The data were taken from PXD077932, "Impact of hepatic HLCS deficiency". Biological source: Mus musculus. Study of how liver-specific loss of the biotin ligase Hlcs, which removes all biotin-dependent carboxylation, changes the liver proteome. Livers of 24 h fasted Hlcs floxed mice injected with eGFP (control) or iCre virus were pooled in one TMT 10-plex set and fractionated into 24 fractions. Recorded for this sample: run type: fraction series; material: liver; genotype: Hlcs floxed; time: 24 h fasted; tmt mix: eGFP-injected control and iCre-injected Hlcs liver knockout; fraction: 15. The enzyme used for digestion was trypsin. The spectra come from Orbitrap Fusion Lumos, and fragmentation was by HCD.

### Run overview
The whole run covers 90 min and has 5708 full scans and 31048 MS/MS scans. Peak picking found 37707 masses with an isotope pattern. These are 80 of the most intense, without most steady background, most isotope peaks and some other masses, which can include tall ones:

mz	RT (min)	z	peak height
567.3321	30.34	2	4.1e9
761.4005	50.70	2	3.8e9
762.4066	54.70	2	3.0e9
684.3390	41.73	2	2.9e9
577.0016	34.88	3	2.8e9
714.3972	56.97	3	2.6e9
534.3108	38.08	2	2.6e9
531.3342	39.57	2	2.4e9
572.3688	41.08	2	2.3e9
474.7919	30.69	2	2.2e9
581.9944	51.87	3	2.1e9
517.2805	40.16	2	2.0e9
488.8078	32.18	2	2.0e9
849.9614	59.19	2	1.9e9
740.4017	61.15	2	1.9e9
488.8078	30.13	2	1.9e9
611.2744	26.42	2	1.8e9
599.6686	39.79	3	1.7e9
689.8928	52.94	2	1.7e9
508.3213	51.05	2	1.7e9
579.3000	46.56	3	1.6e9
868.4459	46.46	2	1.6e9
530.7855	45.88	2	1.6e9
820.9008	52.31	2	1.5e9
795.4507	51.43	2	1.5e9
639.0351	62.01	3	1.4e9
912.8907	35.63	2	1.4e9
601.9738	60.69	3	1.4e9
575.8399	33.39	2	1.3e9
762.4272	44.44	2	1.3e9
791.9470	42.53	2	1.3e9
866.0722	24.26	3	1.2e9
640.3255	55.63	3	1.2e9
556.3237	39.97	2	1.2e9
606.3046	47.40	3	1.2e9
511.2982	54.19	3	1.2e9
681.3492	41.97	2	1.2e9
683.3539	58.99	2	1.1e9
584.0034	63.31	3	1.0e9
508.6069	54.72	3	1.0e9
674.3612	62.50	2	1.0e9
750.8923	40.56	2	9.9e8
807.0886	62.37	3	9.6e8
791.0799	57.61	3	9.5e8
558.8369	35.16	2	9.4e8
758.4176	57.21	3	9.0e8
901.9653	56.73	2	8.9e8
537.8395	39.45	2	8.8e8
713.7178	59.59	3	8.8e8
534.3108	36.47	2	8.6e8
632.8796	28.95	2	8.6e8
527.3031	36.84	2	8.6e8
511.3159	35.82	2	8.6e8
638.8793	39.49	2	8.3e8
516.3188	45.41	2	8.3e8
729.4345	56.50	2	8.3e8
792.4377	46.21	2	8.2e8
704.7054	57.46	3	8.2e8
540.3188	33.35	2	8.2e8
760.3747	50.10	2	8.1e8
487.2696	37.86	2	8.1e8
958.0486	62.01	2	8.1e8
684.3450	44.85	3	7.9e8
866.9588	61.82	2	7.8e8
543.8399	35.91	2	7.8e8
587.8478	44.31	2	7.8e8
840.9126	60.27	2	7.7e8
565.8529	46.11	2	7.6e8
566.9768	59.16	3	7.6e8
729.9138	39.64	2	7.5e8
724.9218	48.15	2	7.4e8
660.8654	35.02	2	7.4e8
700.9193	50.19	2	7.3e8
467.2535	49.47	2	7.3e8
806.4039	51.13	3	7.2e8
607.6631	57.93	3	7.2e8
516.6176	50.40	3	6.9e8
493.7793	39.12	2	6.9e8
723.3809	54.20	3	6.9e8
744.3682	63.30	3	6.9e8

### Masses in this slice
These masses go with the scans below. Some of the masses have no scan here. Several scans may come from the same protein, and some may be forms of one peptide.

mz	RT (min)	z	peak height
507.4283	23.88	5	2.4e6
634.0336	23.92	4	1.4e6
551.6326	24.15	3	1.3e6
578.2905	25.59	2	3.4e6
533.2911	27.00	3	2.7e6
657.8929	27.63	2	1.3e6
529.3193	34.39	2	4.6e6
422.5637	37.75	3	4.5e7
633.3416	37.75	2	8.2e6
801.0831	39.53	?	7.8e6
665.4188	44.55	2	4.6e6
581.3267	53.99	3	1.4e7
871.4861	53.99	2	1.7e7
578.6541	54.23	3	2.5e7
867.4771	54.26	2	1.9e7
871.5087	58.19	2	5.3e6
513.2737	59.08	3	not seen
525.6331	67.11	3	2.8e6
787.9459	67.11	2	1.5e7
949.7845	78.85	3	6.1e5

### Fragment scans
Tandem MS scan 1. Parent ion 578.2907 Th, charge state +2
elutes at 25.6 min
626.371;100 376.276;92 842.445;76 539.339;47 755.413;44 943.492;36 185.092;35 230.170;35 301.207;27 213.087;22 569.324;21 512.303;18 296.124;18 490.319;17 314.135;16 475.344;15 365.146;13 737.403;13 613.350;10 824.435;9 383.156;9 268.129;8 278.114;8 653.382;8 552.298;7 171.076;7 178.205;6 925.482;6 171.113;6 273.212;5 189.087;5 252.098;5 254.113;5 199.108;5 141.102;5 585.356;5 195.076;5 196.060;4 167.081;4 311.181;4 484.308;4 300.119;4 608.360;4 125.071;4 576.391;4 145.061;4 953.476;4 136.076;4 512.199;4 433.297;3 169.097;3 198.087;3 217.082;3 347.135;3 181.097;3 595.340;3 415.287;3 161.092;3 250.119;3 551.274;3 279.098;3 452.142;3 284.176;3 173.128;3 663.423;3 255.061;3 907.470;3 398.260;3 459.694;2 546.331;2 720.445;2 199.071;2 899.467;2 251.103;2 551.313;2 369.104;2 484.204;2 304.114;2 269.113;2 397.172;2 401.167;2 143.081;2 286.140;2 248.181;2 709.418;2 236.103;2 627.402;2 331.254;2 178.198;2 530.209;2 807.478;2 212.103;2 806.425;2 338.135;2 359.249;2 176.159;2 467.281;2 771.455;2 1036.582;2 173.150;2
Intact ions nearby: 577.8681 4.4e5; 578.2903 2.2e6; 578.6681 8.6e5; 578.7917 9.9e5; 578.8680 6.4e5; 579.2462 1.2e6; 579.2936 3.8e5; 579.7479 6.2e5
Fragment annotation:
376.276 → y(1)
539.339 → y(2)
626.371 → y(3)
755.413 → y(4)
842.445 → y(5)
943.492 → y(6)
213.087 → b(2)
314.135 → b(3)
401.167 → b(4)
530.209 → b(5)
359.249 → y(1)-NH3
608.360 → y(3)-H2O
737.403 → y(4)-H2O
824.435 → y(5)-H2O
925.482 → y(6)-H2O
195.076 → b(2)-H2O
296.124 → b(3)-H2O
383.156 → b(4)-H2O
512.199 → b(5)-H2O
185.092 → a(2)
286.140 → a(3)
161.092 → internal TS-CO
171.076 → internal TS-H2O
171.113 → internal PT-CO
181.097 → internal PT-H2O
189.087 → internal TS
199.071 → internal SE-H2O
199.108 → internal PT
217.082 → internal SE
251.103 → internal SY
304.114 → internal SES
136.076 → immonium Y
230.170 → intact tag
Candidate: DPTSESYK[TMT6plex]
Confidence: 0.99
Source protein: SUMO-activating enzyme subunit 1 (Sae1, Q9R1T2)

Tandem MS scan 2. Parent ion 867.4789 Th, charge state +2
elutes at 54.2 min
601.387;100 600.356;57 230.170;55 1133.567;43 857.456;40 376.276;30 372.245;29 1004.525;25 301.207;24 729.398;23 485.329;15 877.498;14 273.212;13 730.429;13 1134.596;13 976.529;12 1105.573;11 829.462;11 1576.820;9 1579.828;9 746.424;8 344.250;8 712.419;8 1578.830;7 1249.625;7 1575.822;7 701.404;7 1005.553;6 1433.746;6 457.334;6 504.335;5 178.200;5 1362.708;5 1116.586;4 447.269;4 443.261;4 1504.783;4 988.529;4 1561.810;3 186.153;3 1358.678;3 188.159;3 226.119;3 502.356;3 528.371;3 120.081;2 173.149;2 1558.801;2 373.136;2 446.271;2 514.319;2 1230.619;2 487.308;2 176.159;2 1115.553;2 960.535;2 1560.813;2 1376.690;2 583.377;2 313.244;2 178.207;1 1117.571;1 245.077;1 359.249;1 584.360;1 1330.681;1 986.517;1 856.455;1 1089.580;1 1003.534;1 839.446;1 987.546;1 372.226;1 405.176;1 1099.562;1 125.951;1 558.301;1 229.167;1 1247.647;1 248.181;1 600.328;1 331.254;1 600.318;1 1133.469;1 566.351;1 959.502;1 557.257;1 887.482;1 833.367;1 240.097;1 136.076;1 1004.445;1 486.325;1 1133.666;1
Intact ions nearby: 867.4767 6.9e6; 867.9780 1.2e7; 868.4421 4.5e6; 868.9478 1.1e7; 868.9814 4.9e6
Fragment annotation:
376.276 → y(1)
504.335 → y(2)
601.387 → y(3)
730.429 → y(4)
877.498 → y(5)
1005.553 → y(6)
1134.596 → y(7)
1249.625 → y(8)
1362.708 → y(9)
1433.746 → y(10)
301.207 → b(1)
372.245 → b(2)
485.329 → b(3)
600.356 → b(4)
729.398 → b(5)
857.456 → b(6)
1004.525 → b(7)
1133.567 → b(8)
1230.619 → b(9)
1358.678 → b(10)
359.249 → y(1)-NH3
486.325 → y(2)-H2O
487.308 → y(2)-NH3
583.377 → y(3)-H2O
584.360 → y(3)-NH3
712.419 → y(4)-H2O
987.546 → y(6)-H2O
988.529 → y(6)-NH3
1116.586 → y(7)-H2O
1117.571 → y(7)-NH3
839.446 → b(6)-H2O
986.517 → b(7)-H2O
1115.553 → b(8)-H2O
273.212 → a(1)
344.250 → a(2)
457.334 → a(3)
701.404 → a(5)
829.462 → a(6)
976.529 → a(7)
1105.573 → a(8)
1330.681 → a(10)
226.119 → internal PQ
245.077 → internal DE
373.136 → internal DEQ
405.176 → internal EQF
120.081 → immonium F
230.170 → intact tag
Candidate: [TMT6plex]-AALDEQFEPQK[TMT6plex]
Confidence: 0.99
Source protein: 15-hydroxyprostaglandin dehydrogenase [NAD(+)] (Hpgd, Q8VCC1)

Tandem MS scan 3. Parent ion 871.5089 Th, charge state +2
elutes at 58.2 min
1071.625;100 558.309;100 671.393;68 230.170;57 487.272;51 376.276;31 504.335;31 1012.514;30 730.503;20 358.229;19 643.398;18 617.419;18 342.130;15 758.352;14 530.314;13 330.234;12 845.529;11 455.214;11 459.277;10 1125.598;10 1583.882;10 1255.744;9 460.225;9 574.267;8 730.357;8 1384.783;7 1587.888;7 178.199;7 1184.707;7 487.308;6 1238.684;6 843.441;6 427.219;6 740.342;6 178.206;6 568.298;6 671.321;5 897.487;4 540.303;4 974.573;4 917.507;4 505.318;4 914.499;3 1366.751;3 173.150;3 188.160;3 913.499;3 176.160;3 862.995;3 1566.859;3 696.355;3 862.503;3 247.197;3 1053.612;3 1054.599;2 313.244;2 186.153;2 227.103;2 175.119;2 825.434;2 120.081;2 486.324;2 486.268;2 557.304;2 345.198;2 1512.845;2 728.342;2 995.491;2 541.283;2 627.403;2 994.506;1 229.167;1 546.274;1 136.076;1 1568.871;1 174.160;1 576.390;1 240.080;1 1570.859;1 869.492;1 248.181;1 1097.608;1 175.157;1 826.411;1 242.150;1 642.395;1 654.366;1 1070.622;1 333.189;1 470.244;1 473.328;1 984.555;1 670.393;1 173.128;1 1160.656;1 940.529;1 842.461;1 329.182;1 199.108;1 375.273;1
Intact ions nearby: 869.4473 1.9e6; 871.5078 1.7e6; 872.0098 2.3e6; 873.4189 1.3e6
Fragment annotation:
376.276 → y(1)
504.335 → y(2)
617.419 → y(3)
730.503 → y(4)
845.529 → y(5)
974.573 → y(6)
1071.625 → y(7)
1184.707 → y(8)
1255.744 → y(9)
1384.783 → y(10)
358.229 → b(1)
487.272 → b(2)
558.309 → b(3)
671.393 → b(4)
897.487 → b(6)
1012.514 → b(7)
1125.598 → b(8)
1238.684 → b(9)
1366.751 → b(10)
486.324 → y(2)-H2O
487.308 → y(2)-NH3
1053.612 → y(7)-H2O
1054.599 → y(7)-NH3
470.244 → b(2)-NH3
540.303 → b(3)-H2O
541.283 → b(3)-NH3
654.366 → b(4)-NH3
994.506 → b(7)-H2O
995.491 → b(7)-NH3
330.234 → a(1)
459.277 → a(2)
530.314 → a(3)
643.398 → a(4)
869.492 → a(6)
1097.608 → a(8)
862.503 → parent-H2O(2+)
862.995 → parent-NH3(2+)
199.108 → internal PE-CO
227.103 → internal PE
242.150 → internal IQ
342.130 → internal PED
455.214 → internal IPED
568.298 → internal PEDII
696.355 → internal PEDIIQ
230.170 → intact tag
Candidate: [TMT6plex]-QEAIPEDIIQK[TMT6plex]
Confidence: 0.99
Source protein: a variant or close relative of Insulin-degrading enzyme (Ide, Q9JHR7)

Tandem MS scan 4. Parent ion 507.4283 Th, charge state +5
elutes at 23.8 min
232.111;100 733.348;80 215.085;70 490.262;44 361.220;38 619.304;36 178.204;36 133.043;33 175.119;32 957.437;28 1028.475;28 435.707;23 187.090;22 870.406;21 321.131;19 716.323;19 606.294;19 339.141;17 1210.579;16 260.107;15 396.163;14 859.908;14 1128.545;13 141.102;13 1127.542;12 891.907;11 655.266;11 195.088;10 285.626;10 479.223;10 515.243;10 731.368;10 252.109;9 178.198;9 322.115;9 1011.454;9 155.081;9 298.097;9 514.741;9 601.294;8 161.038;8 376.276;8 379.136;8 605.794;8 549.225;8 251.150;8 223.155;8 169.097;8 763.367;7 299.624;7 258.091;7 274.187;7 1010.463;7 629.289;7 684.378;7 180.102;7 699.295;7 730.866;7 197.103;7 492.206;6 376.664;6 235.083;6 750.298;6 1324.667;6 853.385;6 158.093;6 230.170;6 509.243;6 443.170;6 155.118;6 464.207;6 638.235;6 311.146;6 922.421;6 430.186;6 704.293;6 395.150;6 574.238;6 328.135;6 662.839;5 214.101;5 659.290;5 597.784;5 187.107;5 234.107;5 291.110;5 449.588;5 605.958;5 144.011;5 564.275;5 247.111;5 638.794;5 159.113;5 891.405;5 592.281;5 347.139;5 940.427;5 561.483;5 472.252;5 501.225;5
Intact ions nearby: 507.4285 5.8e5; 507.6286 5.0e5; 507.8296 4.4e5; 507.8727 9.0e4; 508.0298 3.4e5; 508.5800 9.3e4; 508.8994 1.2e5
Fragment annotation:
175.119 → y(1)
274.187 → y(2)
361.220 → y(3)
490.262 → y(4)
619.304 → y(5)
733.348 → y(6)
870.406 → y(7)
435.707 → y(7)(2+)
957.437 → y(8)
479.223 → y(8)(2+)
1028.475 → y(9)
514.741 → y(9)(2+)
1127.542 → y(10)
564.275 → y(10)(2+)
891.405 → y(15)(2+)
260.107 → b(2)
347.139 → b(3)
299.624 → b(5)(2+)
655.266 → b(6)
328.135 → b(6)(2+)
376.664 → b(7)(2+)
158.093 → y(1)-NH3
472.252 → y(4)-H2O
601.294 → y(5)-H2O
716.323 → y(6)-NH3
853.385 → y(7)-NH3
1010.463 → y(9)-H2O
1011.454 → y(9)-NH3
1210.579 → y(11)-CH4SO
443.170 → b(4)-H2O
291.110 → b(5)-NH3(2+)
638.235 → b(6)-NH3
133.043 → a(1)
232.111 → a(2)
155.081 → internal GP
159.113 → internal VS-CO
169.097 → internal VS-H2O
187.107 → internal VS
195.088 → internal HG
223.155 → internal HL-CO
247.111 → internal M[Oxidation]V
251.150 → internal HL
252.109 → internal NH
258.091 → internal PC[Carbamidomethyl]
298.097 → internal C[Carbamidomethyl]H
321.131 → internal SNH-H2O
339.141 → internal SNH
395.150 → internal PC[Carbamidomethyl]H
396.163 → internal SNHG
492.206 → internal PPC[Carbamidomethyl]H
515.243 → y(9)(2+) iso1
1128.545 → y(10) iso1
Candidate: C[Carbamidomethyl]VSNHGPPC[Carbamidomethyl]HLM[Oxidation]VASHNEESVR
Confidence: 0.85
Lower-ranked matches: C[Carbamidomethyl]VSNHGPP[Oxidation]C[Carbamidomethyl]HLMVASHNEESVR (0.05); C[Carbamidomethyl]VSNHGPPC[Carbamidomethyl]H[Oxidation]LMVASHNEESVR (0.05)
The peaks do not settle the modification site.
Source protein: Hydroxyproline dehydrogenase (Prodh2, Q8VCZ9)

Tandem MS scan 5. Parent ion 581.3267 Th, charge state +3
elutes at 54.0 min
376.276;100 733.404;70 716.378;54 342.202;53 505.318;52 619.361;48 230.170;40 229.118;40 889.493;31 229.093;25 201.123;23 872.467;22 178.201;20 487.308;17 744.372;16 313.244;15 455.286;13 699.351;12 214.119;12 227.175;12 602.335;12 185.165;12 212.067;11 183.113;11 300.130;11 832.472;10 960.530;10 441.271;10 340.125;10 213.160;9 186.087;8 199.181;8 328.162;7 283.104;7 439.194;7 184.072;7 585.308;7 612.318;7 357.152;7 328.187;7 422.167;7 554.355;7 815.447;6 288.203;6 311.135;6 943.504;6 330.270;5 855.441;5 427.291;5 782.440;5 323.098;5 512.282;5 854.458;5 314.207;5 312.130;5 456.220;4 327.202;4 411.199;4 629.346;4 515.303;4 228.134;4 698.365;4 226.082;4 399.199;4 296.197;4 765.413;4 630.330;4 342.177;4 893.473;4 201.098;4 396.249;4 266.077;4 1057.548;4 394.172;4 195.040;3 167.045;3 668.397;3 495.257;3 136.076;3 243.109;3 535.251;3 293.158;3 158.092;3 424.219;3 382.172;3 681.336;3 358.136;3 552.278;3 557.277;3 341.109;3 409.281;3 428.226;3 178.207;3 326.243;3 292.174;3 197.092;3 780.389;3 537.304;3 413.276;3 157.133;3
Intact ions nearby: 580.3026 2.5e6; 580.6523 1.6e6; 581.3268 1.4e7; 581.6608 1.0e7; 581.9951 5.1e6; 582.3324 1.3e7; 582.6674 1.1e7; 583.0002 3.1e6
Fragment annotation:
376.276 → y(1)
505.318 → y(2)
619.361 → y(3)
733.404 → y(4)
832.472 → y(5)
889.493 → y(6)
960.530 → y(7)
229.118 → b(2)
342.202 → b(3)
455.286 → b(4)
554.355 → b(5)
668.397 → b(6)
782.440 → b(7)
487.308 → y(2)-H2O
602.335 → y(3)-NH3
716.378 → y(4)-NH3
815.447 → y(5)-NH3
872.467 → y(6)-NH3
943.504 → y(7)-NH3
1057.548 → y(8)-NH3
765.413 → b(7)-NH3
893.473 → b(9)-NH3
201.123 → a(2)
314.207 → a(3)
427.291 → a(4)
158.092 → internal NA-CO
185.165 → internal LV-CO
186.087 → internal NA
199.181 → internal IL-CO
201.098 → internal NN-CO
213.160 → internal LV
214.119 → internal VN
227.175 → internal IL
228.134 → internal AGV
229.093 → internal NN
243.109 → internal NAG
300.130 → internal NNA
326.243 → internal ILV
327.202 → internal LVN
328.162 → internal VNN
340.125 → internal NNE-H2O
342.177 → internal NAGV
357.152 → internal NNAG
358.136 → internal NNE
399.199 → internal VNNA
441.271 → internal DILV
230.170 → intact tag
Candidate: LDILVNNAGVNNEK[TMT6plex]
Confidence: 0.99
Source protein: 15-hydroxyprostaglandin dehydrogenase [NAD(+)] (Hpgd, Q8VCC1)

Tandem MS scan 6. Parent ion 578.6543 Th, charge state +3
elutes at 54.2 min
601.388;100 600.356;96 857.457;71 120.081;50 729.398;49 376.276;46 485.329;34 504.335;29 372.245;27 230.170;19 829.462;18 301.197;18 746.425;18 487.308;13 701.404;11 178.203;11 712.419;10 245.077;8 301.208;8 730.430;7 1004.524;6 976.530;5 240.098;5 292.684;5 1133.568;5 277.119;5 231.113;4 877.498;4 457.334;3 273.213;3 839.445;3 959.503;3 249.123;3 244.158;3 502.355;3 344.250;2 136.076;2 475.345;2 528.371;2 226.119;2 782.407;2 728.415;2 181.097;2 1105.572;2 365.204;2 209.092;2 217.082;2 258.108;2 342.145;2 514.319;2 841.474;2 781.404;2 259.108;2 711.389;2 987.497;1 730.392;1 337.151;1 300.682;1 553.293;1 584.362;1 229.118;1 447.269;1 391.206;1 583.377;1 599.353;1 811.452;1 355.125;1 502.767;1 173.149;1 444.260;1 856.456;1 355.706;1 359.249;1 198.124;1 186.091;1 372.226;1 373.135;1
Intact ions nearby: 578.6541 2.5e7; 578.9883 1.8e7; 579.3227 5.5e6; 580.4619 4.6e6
The same neutral mass as scan 2, in a different charge state and at about the same time. Shared peaks include scan 2's b(6), b(7), b(8), y(1), y(2), y(3), y(4) and y(5).
Fragment annotation:
376.276 → y(1)
504.335 → y(2)
601.388 → y(3)
301.197 → y(3)(2+)
730.430 → y(4)
877.498 → y(5)
301.208 → b(1)
372.245 → b(2)
485.329 → b(3)
600.356 → b(4)
729.398 → b(5)
857.457 → b(6)
1004.524 → b(7)
1133.568 → b(8)
359.249 → y(1)-NH3
487.308 → y(2)-NH3
244.158 → y(2)-NH3(2+)
583.377 → y(3)-H2O
584.362 → y(3)-NH3
292.684 → y(3)-NH3(2+)
712.419 → y(4)-H2O
711.389 → b(5)-H2O
839.445 → b(6)-H2O
987.497 → b(7)-NH3
273.213 → a(1)
344.250 → a(2)
457.334 → a(3)
701.404 → a(5)
829.462 → a(6)
976.530 → a(7)
1105.572 → a(8)
198.124 → internal PQ-CO
217.082 → internal DE-CO
226.119 → internal PQ
229.118 → internal LD
240.098 → internal EQ-H2O
245.077 → internal DE
249.123 → internal FE-CO
258.108 → internal EQ
259.108 → internal FE-H2O
277.119 → internal FE
355.125 → internal DEQ-H2O
373.135 → internal DEQ
120.081 → immonium F
230.170 → intact tag
Candidate: [TMT6plex]-AALDEQFEPQK[TMT6plex]
Confidence: 0.99
Source protein: 15-hydroxyprostaglandin dehydrogenase [NAD(+)] (Hpgd, Q8VCC1)

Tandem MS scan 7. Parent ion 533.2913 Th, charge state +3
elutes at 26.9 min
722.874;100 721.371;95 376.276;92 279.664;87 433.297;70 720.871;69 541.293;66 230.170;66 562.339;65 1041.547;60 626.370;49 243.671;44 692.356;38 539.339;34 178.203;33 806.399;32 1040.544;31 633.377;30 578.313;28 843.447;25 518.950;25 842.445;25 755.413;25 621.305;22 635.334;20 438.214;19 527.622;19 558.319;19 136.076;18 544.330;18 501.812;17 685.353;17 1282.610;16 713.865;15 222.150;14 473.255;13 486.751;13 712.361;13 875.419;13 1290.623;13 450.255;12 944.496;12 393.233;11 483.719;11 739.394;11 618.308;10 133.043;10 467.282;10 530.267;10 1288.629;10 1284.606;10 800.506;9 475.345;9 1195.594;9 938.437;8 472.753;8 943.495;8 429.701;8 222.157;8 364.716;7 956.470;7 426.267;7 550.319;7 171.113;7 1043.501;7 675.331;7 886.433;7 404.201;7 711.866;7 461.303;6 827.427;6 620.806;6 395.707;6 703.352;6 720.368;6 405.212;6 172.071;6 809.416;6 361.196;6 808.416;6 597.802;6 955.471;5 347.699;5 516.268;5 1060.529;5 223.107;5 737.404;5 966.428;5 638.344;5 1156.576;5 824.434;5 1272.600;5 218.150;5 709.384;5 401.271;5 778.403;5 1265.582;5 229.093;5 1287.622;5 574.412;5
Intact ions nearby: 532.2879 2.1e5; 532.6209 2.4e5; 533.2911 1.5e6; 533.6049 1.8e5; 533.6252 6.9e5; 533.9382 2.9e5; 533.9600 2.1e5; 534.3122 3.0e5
Relative to scan 1, this peptide measures about 442.29 Da heavier. The peaks in common include that scan's y(1), y(2), y(3), y(4), y(5) and y(6). Moved by the same mass: scan 1's b(4) to 843.447 (b(6) here).
Fragment annotation:
376.276 → y(1)
539.339 → y(2)
626.370 → y(3)
755.413 → y(4)
842.445 → y(5)
943.495 → y(6)
1040.544 → y(7)
222.150 → b(2)(2+)
558.319 → b(3)
279.664 → b(3)(2+)
843.447 → b(6)
486.751 → b(7)(2+)
530.267 → b(8)(2+)
737.404 → y(4)-H2O
824.434 → y(5)-H2O
426.267 → b(2)-NH3
541.293 → b(3)-NH3
638.344 → b(4)-NH3
739.394 → b(5)-NH3
955.471 → b(7)-NH3
136.076 → immonium Y
230.170 → intact tag
Candidate: [TMT6plex]-GRDPTSESYK[TMT6plex]
Confidence: 0.99
Source protein: SUMO-activating enzyme subunit 1 (Sae1, Q9R1T2)

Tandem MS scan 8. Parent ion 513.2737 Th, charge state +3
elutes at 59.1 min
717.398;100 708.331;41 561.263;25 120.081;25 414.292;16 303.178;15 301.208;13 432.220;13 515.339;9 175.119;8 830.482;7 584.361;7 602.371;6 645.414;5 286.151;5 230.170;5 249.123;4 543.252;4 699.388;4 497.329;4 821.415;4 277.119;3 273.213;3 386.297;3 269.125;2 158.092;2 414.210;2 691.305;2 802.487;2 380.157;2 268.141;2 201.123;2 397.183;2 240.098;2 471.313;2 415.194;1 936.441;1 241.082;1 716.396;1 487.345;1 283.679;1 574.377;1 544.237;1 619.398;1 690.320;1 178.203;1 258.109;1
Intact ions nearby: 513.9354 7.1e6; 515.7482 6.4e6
Fragment annotation:
175.119 → y(1)
303.178 → y(2)
432.220 → y(3)
561.263 → y(4)
708.331 → y(5)
821.415 → y(6)
936.441 → y(7)
301.208 → b(1)
414.292 → b(2)
515.339 → b(3)
602.371 → b(4)
717.398 → b(5)
830.482 → b(6)
158.092 → y(1)-NH3
286.151 → y(2)-NH3
414.210 → y(3)-H2O
415.194 → y(3)-NH3
543.252 → y(4)-H2O
544.237 → y(4)-NH3
690.320 → y(5)-H2O
691.305 → y(5)-NH3
497.329 → b(3)-H2O
584.361 → b(4)-H2O
699.388 → b(5)-H2O
273.213 → a(1)
386.297 → a(2)
487.345 → a(3)
574.377 → a(4)
802.487 → a(6)
240.098 → internal EQ-H2O
249.123 → internal FE-CO
258.109 → internal EQ
277.119 → internal FE
120.081 → immonium F
230.170 → intact tag
Candidate: [TMT6plex]-ALTSDIFEEQR
Confidence: 0.99
Source protein: Ribosyldihydronicotinamide dehydrogenase [quinone] (Nqo2, Q9JI75)

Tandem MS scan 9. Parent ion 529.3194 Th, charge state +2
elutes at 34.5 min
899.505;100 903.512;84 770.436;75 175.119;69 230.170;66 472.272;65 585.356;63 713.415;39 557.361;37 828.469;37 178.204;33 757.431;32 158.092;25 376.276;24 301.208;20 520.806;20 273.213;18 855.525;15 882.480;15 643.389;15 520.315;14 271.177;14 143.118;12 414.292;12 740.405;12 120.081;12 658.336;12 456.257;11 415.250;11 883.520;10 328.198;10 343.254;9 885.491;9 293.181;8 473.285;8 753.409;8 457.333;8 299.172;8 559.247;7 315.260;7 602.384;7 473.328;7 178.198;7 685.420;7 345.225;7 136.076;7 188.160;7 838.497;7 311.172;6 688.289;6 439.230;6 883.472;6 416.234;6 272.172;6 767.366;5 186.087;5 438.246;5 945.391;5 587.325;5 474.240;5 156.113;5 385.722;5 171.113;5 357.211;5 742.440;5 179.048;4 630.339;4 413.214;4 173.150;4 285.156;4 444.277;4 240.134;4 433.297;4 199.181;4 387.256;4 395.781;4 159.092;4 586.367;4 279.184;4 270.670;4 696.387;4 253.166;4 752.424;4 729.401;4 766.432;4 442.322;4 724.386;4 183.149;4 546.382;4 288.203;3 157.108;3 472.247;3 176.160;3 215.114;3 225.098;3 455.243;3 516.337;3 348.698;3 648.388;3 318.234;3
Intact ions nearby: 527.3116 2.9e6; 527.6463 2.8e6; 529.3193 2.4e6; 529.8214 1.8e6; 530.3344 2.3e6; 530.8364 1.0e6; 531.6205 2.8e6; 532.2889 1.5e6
Fragment annotation:
175.119 → y(1)
288.203 → y(2)
345.225 → y(3)
473.285 → y(4)
586.367 → y(5)
643.389 → y(6)
757.431 → y(7)
301.208 → b(1)
415.250 → b(2)
472.272 → b(3)
585.356 → b(4)
713.415 → b(5)
770.436 → b(6)
883.520 → b(7)
157.108 → y(1)-H2O
158.092 → y(1)-NH3
271.177 → y(2)-NH3
328.198 → y(3)-NH3
456.257 → y(4)-NH3
740.405 → y(7)-NH3
455.243 → b(3)-NH3
696.387 → b(5)-NH3
752.424 → b(6)-H2O
753.409 → b(6)-NH3
273.213 → a(1)
387.256 → a(2)
444.277 → a(3)
557.361 → a(4)
685.420 → a(5)
742.440 → a(6)
855.525 → a(7)
520.315 → parent-H2O(2+)
520.806 → parent-NH3(2+)
143.118 → internal GI-CO
171.113 → internal GI
186.087 → internal QG
285.156 → internal NGI
299.172 → internal GIQ
413.214 → internal NGIQ
230.170 → intact tag
Candidate: [TMT6plex]-ANGIQGLR
Confidence: 0.99
Source protein: Insulin-degrading enzyme (Ide, Q9JHR7)

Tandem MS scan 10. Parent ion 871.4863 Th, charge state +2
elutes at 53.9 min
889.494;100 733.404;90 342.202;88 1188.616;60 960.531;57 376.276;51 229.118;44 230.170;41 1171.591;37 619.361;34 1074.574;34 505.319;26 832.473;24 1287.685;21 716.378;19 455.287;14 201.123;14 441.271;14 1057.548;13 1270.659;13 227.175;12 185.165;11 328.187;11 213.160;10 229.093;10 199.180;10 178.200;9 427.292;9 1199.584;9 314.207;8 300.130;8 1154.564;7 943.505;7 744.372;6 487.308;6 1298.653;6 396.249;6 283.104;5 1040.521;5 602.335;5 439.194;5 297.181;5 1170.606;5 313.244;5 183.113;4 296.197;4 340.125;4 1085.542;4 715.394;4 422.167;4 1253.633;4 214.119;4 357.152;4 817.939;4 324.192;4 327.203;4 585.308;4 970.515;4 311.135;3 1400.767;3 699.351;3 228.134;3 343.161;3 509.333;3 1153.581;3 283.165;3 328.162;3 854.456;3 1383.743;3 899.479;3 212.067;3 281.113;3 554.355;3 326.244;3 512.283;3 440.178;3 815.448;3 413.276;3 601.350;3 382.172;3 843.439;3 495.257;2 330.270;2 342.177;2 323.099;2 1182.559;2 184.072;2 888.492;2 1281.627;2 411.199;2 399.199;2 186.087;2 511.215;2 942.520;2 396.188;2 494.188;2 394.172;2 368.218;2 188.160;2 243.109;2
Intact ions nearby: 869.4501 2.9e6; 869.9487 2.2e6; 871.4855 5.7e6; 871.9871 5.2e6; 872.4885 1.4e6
The same neutral mass as scan 5, in a different charge state and at about the same time. Recurring here: scan 5's b(5), y(1), y(2), y(3), y(4), y(5), y(6) and y(7).
Fragment annotation:
376.276 → y(1)
505.319 → y(2)
619.361 → y(3)
733.404 → y(4)
832.473 → y(5)
889.494 → y(6)
960.531 → y(7)
1074.574 → y(8)
1188.616 → y(9)
1287.685 → y(10)
1400.767 → y(11)
229.118 → b(2)
342.202 → b(3)
455.287 → b(4)
554.355 → b(5)
487.308 → y(2)-H2O
601.350 → y(3)-H2O
602.335 → y(3)-NH3
715.394 → y(4)-H2O
716.378 → y(4)-NH3
815.448 → y(5)-NH3
942.520 → y(7)-H2O
943.505 → y(7)-NH3
1057.548 → y(8)-NH3
1170.606 → y(9)-H2O
1171.591 → y(9)-NH3
1270.659 → y(10)-NH3
1383.743 → y(11)-NH3
324.192 → b(3)-H2O
201.123 → a(2)
314.207 → a(3)
427.292 → a(4)
185.165 → internal LV-CO
186.087 → internal NA
199.180 → internal IL-CO
213.160 → internal LV
214.119 → internal VN
227.175 → internal IL
228.134 → internal AGV
229.093 → internal NN
243.109 → internal NAG
300.130 → internal NNA
326.244 → internal ILV
327.203 → internal LVN
328.162 → internal VNN
342.177 → internal NAGV
357.152 → internal NNAG
399.199 → internal VNNA
441.271 → internal DILV
230.170 → intact tag
Candidate: LDILVNNAGVNNEK[TMT6plex]
Confidence: 0.99
Source protein: 15-hydroxyprostaglandin dehydrogenase [NAD(+)] (Hpgd, Q8VCC1)

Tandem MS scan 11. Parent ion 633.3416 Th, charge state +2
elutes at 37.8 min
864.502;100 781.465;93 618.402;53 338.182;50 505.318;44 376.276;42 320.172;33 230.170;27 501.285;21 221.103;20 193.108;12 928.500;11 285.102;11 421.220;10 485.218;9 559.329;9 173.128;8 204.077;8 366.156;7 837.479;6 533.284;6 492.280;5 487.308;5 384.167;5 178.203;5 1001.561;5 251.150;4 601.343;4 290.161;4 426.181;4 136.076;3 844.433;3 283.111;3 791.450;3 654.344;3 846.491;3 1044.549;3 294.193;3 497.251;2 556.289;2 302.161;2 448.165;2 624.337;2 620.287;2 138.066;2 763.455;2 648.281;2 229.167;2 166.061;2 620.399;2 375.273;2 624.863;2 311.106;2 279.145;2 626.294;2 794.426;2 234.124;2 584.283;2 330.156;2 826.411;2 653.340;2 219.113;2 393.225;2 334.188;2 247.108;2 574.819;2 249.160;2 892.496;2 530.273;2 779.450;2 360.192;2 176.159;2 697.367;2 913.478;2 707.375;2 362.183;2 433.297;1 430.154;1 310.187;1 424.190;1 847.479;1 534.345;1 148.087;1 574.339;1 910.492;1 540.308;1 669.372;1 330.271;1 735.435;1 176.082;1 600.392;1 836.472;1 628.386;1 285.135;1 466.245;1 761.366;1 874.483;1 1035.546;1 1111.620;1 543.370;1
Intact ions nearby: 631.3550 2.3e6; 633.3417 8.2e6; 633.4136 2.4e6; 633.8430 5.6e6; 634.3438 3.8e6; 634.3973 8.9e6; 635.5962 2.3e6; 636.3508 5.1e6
Fragment annotation:
376.276 → y(1)
505.318 → y(2)
618.402 → y(3)
781.465 → y(4)
928.500 → y(5)
533.284 → y(6)(2+)
338.182 → b(3)
485.218 → b(4)
648.281 → b(5)
761.366 → b(6)
487.308 → y(2)-H2O
600.392 → y(3)-H2O
763.455 → y(4)-H2O
864.502 → y(5)-CH4SO
910.492 → y(5)-H2O
1001.561 → y(6)-CH4SO
501.285 → y(6)-CH4SO(2+)
320.172 → b(3)-H2O
421.220 → b(4)-CH4SO
584.283 → b(5)-CH4SO
697.367 → b(6)-CH4SO
826.411 → b(7)-CH4SO
173.128 → a(2)
310.187 → a(3)
620.287 → a(5)
601.343 → parent-CH4SO(2+)
624.337 → parent-H2O(2+)
251.150 → internal LH
283.111 → internal M[Oxidation]Y-CO
285.102 → internal HM[Oxidation]
311.106 → internal M[Oxidation]Y
424.190 → internal M[Oxidation]YL
448.165 → internal HM[Oxidation]Y
136.076 → immonium Y
230.170 → intact tag
Candidate: SLHM[Oxidation]YLEK[TMT6plex]
Confidence: 0.99
Source protein: Enoyl-CoA delta isomerase 1, mitochondrial (Eci1, P42125)

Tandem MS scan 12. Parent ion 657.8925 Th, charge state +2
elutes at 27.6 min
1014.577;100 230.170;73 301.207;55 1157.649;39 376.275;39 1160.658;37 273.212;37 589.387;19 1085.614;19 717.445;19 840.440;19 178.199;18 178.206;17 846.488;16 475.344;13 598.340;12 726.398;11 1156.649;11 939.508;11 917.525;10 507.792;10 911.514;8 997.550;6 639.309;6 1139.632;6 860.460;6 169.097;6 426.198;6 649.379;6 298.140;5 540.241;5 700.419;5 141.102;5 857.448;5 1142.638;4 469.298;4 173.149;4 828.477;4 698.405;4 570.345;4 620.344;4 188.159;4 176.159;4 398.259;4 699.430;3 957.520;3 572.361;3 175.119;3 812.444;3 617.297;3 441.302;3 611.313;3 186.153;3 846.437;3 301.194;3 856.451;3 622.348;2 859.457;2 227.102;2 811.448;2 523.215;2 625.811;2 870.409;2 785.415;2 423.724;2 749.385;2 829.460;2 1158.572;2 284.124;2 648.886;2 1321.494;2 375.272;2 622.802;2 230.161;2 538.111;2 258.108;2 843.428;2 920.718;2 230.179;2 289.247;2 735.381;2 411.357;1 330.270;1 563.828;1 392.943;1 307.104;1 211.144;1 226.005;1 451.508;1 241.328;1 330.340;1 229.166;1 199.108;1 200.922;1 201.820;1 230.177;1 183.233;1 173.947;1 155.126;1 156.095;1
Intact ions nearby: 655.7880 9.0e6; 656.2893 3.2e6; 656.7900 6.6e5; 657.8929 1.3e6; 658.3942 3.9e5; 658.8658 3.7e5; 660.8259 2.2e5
Fragment annotation:
376.275 → y(1)
475.344 → y(2)
589.387 → y(3)
717.445 → y(4)
846.488 → y(5)
917.525 → y(6)
1014.577 → y(7)
507.792 → y(7)(2+)
301.207 → b(1)
398.259 → b(2)
469.298 → b(3)
598.340 → b(4)
726.398 → b(5)
840.440 → b(6)
939.508 → b(7)
572.361 → y(3)-NH3
699.430 → y(4)-H2O
700.419 → y(4)-NH3
828.477 → y(5)-H2O
829.460 → y(5)-NH3
997.550 → y(7)-NH3
273.212 → a(1)
441.302 → a(3)
570.345 → a(4)
698.405 → a(5)
812.444 → a(6)
911.514 → a(7)
648.886 → parent-H2O(2+)
649.379 → parent-NH3(2+)
141.102 → internal PA-CO
169.097 → internal PA
258.108 → internal EQ
298.140 → internal PAE
426.198 → internal PAEQ
540.241 → internal PAEQN
639.309 → internal PAEQNV
230.170 → intact tag
Candidate: [TMT6plex]-APAEQNVK[TMT6plex]
Confidence: 0.99
Source protein: Selenocysteine insertion sequence-binding protein 2-like (Secisbp2l, Q6A098)

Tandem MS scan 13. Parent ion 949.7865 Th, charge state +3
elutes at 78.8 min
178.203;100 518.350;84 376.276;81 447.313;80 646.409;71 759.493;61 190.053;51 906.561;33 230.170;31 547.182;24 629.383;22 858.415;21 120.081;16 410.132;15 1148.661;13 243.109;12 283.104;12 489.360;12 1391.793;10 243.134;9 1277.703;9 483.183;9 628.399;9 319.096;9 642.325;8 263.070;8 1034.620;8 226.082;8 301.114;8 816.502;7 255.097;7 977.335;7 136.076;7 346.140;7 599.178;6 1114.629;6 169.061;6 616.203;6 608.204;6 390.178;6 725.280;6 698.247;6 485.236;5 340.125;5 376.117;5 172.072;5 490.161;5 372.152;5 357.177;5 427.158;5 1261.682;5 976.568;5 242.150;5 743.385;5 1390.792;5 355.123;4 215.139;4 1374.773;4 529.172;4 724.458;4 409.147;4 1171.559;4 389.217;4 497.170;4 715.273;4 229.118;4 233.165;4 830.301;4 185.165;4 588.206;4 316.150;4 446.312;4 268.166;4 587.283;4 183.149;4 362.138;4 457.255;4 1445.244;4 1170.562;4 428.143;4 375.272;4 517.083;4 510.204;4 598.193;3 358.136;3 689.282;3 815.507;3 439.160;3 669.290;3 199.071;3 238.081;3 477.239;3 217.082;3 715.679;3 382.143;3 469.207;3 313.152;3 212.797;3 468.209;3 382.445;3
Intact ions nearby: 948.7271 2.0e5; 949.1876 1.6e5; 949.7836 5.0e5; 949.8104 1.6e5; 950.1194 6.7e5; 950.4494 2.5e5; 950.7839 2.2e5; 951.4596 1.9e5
Fragment annotation:
376.276 → y(1)
447.313 → y(2)
518.350 → y(3)
646.409 → y(4)
759.493 → y(5)
906.561 → y(6)
1034.620 → y(7)
1148.661 → y(8)
1277.703 → y(9)
1390.792 → y(10)
190.053 → b(1)
319.096 → b(2)
376.117 → b(3)
490.161 → b(4)
547.182 → b(5)
628.399 → y(4)-H2O
629.383 → y(4)-NH3
255.097 → b(2)-CH4SO
483.183 → b(5)-CH4SO
529.172 → b(5)-H2O
616.203 → b(6)-H2O
715.273 → b(7)-H2O
830.301 → b(8)-H2O
977.335 → b(9)-H2O
172.072 → internal GN
199.071 → internal SE-H2O
215.139 → internal LE-CO
217.082 → internal SE
229.118 → internal EV
242.150 → internal LQ
243.109 → internal NQ
243.134 → internal LE
263.070 → internal DM[Oxidation]
283.104 → internal EGN-H2O
301.114 → internal EGN
316.150 → internal SEV
357.177 → internal LEN
358.136 → internal EGNG
362.138 → internal VDM[Oxidation]
372.152 → internal ENQ
382.143 → internal M[Oxidation]FS
389.217 → internal QFL
390.178 → internal NQF
485.236 → internal LENQ
497.170 → internal DM[Oxidation]FS
120.081 → immonium F
230.170 → intact tag
Candidate: [Acetyl]-M[Oxidation]EGNGSVDM[Oxidation]FSEVLENQFLQAAK[TMT6plex]
Confidence: 0.99
Source protein: Thioredoxin domain-containing protein 9 (Txndc9, Q9CQ79)

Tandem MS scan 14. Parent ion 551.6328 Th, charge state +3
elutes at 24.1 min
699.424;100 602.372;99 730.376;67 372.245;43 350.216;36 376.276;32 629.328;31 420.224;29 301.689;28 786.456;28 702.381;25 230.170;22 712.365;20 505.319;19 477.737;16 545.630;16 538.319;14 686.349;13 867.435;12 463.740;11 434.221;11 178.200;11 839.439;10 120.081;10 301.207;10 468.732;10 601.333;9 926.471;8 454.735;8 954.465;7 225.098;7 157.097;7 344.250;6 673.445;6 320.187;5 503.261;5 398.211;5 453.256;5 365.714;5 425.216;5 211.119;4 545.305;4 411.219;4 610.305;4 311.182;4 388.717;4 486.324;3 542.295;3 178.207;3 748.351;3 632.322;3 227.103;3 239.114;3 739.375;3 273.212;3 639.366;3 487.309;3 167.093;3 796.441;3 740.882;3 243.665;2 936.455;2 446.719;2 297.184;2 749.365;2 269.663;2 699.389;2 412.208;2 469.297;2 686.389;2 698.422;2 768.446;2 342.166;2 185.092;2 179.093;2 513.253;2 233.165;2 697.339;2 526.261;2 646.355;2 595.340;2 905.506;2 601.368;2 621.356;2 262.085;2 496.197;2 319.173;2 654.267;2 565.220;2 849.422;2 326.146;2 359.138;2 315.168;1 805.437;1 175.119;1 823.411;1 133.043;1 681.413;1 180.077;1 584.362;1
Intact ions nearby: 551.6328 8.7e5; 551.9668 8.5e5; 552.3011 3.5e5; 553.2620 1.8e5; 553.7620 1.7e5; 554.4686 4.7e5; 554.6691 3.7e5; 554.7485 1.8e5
Fragment annotation:
376.276 → y(1)
505.319 → y(2)
602.372 → y(3)
301.689 → y(3)(2+)
699.424 → y(4)
350.216 → y(4)(2+)
786.456 → y(5)
301.207 → b(1)
372.245 → b(2)
469.297 → b(3)
629.328 → b(4)
730.376 → b(5)
867.435 → b(6)
434.221 → b(6)(2+)
954.465 → b(7)
477.737 → b(7)(2+)
526.261 → b(8)(2+)
487.309 → y(2)-H2O
584.362 → y(3)-H2O
681.413 → y(4)-H2O
768.446 → y(5)-H2O
905.506 → y(6)-H2O
453.256 → y(6)-H2O(2+)
632.322 → y(9)-H2O(2+)
712.365 → b(5)-H2O
849.422 → b(6)-H2O
425.216 → b(6)-H2O(2+)
936.455 → b(7)-H2O
468.732 → b(7)-H2O(2+)
273.212 → a(1)
344.250 → a(2)
601.333 → a(4)
702.381 → a(5)
839.439 → a(6)
926.471 → a(7)
545.630 → parent-H2O(3+)
157.097 → internal SP-CO
185.092 → internal SP
211.119 → internal TH-CO
225.098 → internal HS
227.103 → internal PE
239.114 → internal TH
262.085 → internal C[Carbamidomethyl]T
326.146 → internal THS
359.138 → internal PC[Carbamidomethyl]T
496.197 → internal PC[Carbamidomethyl]TH
133.043 → immonium C(cam)
230.170 → intact tag
Candidate: [TMT6plex]-AAPC[Carbamidomethyl]THSPPEK[TMT6plex]
Confidence: 0.99
Source protein: Selenocysteine insertion sequence-binding protein 2-like (Secisbp2l, Q6A098)

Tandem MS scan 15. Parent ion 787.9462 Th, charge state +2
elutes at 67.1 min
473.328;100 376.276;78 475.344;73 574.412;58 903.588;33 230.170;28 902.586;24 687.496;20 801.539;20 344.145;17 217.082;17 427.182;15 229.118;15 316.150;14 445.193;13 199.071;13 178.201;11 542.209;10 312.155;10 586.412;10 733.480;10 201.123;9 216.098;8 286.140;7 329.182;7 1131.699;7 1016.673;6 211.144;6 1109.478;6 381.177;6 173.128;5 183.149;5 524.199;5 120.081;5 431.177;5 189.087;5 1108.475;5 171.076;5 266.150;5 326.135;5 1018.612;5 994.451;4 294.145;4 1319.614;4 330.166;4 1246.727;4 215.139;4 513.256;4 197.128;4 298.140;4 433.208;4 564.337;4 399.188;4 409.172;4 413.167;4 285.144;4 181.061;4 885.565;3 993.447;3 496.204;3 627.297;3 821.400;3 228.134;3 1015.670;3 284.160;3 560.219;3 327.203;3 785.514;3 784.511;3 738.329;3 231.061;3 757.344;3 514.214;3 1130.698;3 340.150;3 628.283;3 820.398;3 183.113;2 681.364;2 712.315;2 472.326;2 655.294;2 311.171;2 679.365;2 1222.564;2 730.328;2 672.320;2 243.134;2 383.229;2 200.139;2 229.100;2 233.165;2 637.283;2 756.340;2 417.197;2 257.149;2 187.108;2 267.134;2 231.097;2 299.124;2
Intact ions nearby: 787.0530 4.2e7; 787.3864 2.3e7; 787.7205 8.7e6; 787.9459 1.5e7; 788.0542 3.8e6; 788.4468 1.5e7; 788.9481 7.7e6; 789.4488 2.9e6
Fragment annotation:
376.276 → y(1)
475.344 → y(2)
574.412 → y(3)
687.496 → y(4)
801.539 → y(5)
902.586 → y(6)
1015.670 → y(7)
1130.698 → y(8)
217.082 → b(2)
330.166 → b(3)
445.193 → b(4)
560.219 → b(5)
784.511 → y(5)-NH3
885.565 → y(6)-NH3
199.071 → b(2)-H2O
312.155 → b(3)-H2O
427.182 → b(4)-H2O
542.209 → b(5)-H2O
655.294 → b(6)-H2O
756.340 → b(7)-H2O
189.087 → a(2)
417.197 → a(4)
173.128 → internal SL-CO
183.113 → internal SL-H2O
197.128 → internal LT-H2O
200.139 → internal NL-CO
201.123 → internal SL
215.139 → internal LT
216.098 → internal TN
228.134 → internal NL
229.118 → internal LD
231.061 → internal DD
298.140 → internal SLD-H2O
311.171 → internal LTN-H2O
316.150 → internal SLD
327.203 → internal NLV
329.182 → internal LTN
344.145 → internal LDD
431.177 → internal SLDD
230.170 → intact tag
785.514 → y(5)-NH3 iso1
Candidate: ESLDDLTNLVVK[TMT6plex]
Confidence: 0.99
Source protein: Insulin-degrading enzyme (Ide, Q9JHR7)

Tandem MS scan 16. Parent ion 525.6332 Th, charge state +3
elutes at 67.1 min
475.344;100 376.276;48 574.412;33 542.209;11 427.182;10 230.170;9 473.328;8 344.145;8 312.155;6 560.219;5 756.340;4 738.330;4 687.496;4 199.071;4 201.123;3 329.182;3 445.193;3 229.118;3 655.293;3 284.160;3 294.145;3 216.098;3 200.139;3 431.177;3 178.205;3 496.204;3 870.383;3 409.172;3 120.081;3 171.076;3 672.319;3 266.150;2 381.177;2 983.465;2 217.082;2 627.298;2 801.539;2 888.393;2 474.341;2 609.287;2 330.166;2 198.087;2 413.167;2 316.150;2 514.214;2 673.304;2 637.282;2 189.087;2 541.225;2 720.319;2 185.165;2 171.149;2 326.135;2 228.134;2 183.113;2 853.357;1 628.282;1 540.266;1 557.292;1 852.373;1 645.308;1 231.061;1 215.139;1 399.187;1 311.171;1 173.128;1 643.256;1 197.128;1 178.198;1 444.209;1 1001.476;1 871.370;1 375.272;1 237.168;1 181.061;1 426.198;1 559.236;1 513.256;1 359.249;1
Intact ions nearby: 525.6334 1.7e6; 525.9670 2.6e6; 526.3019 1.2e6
Same neutral mass as scan 15, at another charge and at about the same time. The peaks in common include scan 15's b(3), b(4), b(5), y(1), y(2), y(3), y(4) and y(5).
Fragment annotation:
376.276 → y(1)
475.344 → y(2)
574.412 → y(3)
687.496 → y(4)
801.539 → y(5)
217.082 → b(2)
330.166 → b(3)
445.193 → b(4)
560.219 → b(5)
673.304 → b(6)
888.393 → b(8)
1001.476 → b(9)
359.249 → y(1)-NH3
199.071 → b(2)-H2O
312.155 → b(3)-H2O
427.182 → b(4)-H2O
542.209 → b(5)-H2O
655.293 → b(6)-H2O
756.340 → b(7)-H2O
870.383 → b(8)-H2O
871.370 → b(8)-NH3
983.465 → b(9)-H2O
189.087 → a(2)
645.308 → a(6)
173.128 → internal SL-CO
183.113 → internal SL-H2O
197.128 → internal LT-H2O
198.087 → internal TN-H2O
200.139 → internal NL-CO
201.123 → internal SL
215.139 → internal LT
216.098 → internal TN
228.134 → internal NL
229.118 → internal LD
231.061 → internal DD
311.171 → internal LTN-H2O
316.150 → internal SLD
329.182 → internal LTN
344.145 → internal LDD
431.177 → internal SLDD
444.209 → internal DLTN
230.170 → intact tag
Candidate: ESLDDLTNLVVK[TMT6plex]
Confidence: 0.99
Source protein: Insulin-degrading enzyme (Ide, Q9JHR7)

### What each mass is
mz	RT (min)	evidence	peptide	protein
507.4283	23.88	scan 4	C[Carbamidomethyl]VSNHGPPC[Carbamidomethyl]HLM[Oxidation]VASHNEESVR (site uncertain)	Prodh2
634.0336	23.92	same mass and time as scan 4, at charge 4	C[Carbamidomethyl]VSNHGPPC[Carbamidomethyl]HLM[Oxidation]VASHNEESVR (site uncertain)	Prodh2
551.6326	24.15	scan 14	[TMT6plex]-AAPC[Carbamidomethyl]THSPPEK[TMT6plex]	Secisbp2l
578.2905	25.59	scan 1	DPTSESYK[TMT6plex]	Sae1
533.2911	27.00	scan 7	[TMT6plex]-GRDPTSESYK[TMT6plex]	Sae1
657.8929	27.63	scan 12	[TMT6plex]-APAEQNVK[TMT6plex]	Secisbp2l
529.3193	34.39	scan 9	[TMT6plex]-ANGIQGLR	Ide
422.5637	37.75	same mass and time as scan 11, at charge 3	SLHM[Oxidation]YLEK[TMT6plex]	Eci1
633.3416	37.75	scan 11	SLHM[Oxidation]YLEK[TMT6plex]	Eci1
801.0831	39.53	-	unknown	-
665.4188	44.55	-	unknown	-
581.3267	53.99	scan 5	LDILVNNAGVNNEK[TMT6plex]	Hpgd
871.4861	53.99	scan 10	LDILVNNAGVNNEK[TMT6plex]	Hpgd
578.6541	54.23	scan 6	[TMT6plex]-AALDEQFEPQK[TMT6plex]	Hpgd
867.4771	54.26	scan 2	[TMT6plex]-AALDEQFEPQK[TMT6plex]	Hpgd
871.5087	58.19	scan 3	[TMT6plex]-QEAIPEDIIQK[TMT6plex]	a variant or close relative of Ide
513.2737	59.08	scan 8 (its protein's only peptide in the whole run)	[TMT6plex]-ALTSDIFEEQR	Nqo2 (rests on one peptide)
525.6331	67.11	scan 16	ESLDDLTNLVVK[TMT6plex]	Ide
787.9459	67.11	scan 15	ESLDDLTNLVVK[TMT6plex]	Ide
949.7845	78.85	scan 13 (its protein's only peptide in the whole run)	[Acetyl]-M[Oxidation]EGNGSVDM[Oxidation]FSEVLENQFLQAAK[TMT6plex]	Txndc9 (rests on one peptide)

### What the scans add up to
- Scans 1 and 7: 2 peptides of SUMO-activating enzyme subunit 1 (Sae1, Q9R1T2). These scans cover residues 258-267 of its 350 residues.
- Scans 2, 5, 6 and 10: 2 peptides of 15-hydroxyprostaglandin dehydrogenase [NAD(+)] (Hpgd, Q8VCC1). These scans cover residues 47-57 and 85-98 of its 269 residues.
- Scans 3, 9, 15 and 16: 3 peptides of Insulin-degrading enzyme (Ide, Q9JHR7) or of its close relatives.
- Scans 12 and 14: 2 peptides of Selenocysteine insertion sequence-binding protein 2-like (Secisbp2l, Q6A098). These scans cover residues 4-11 and 891-901 of its 1086 residues.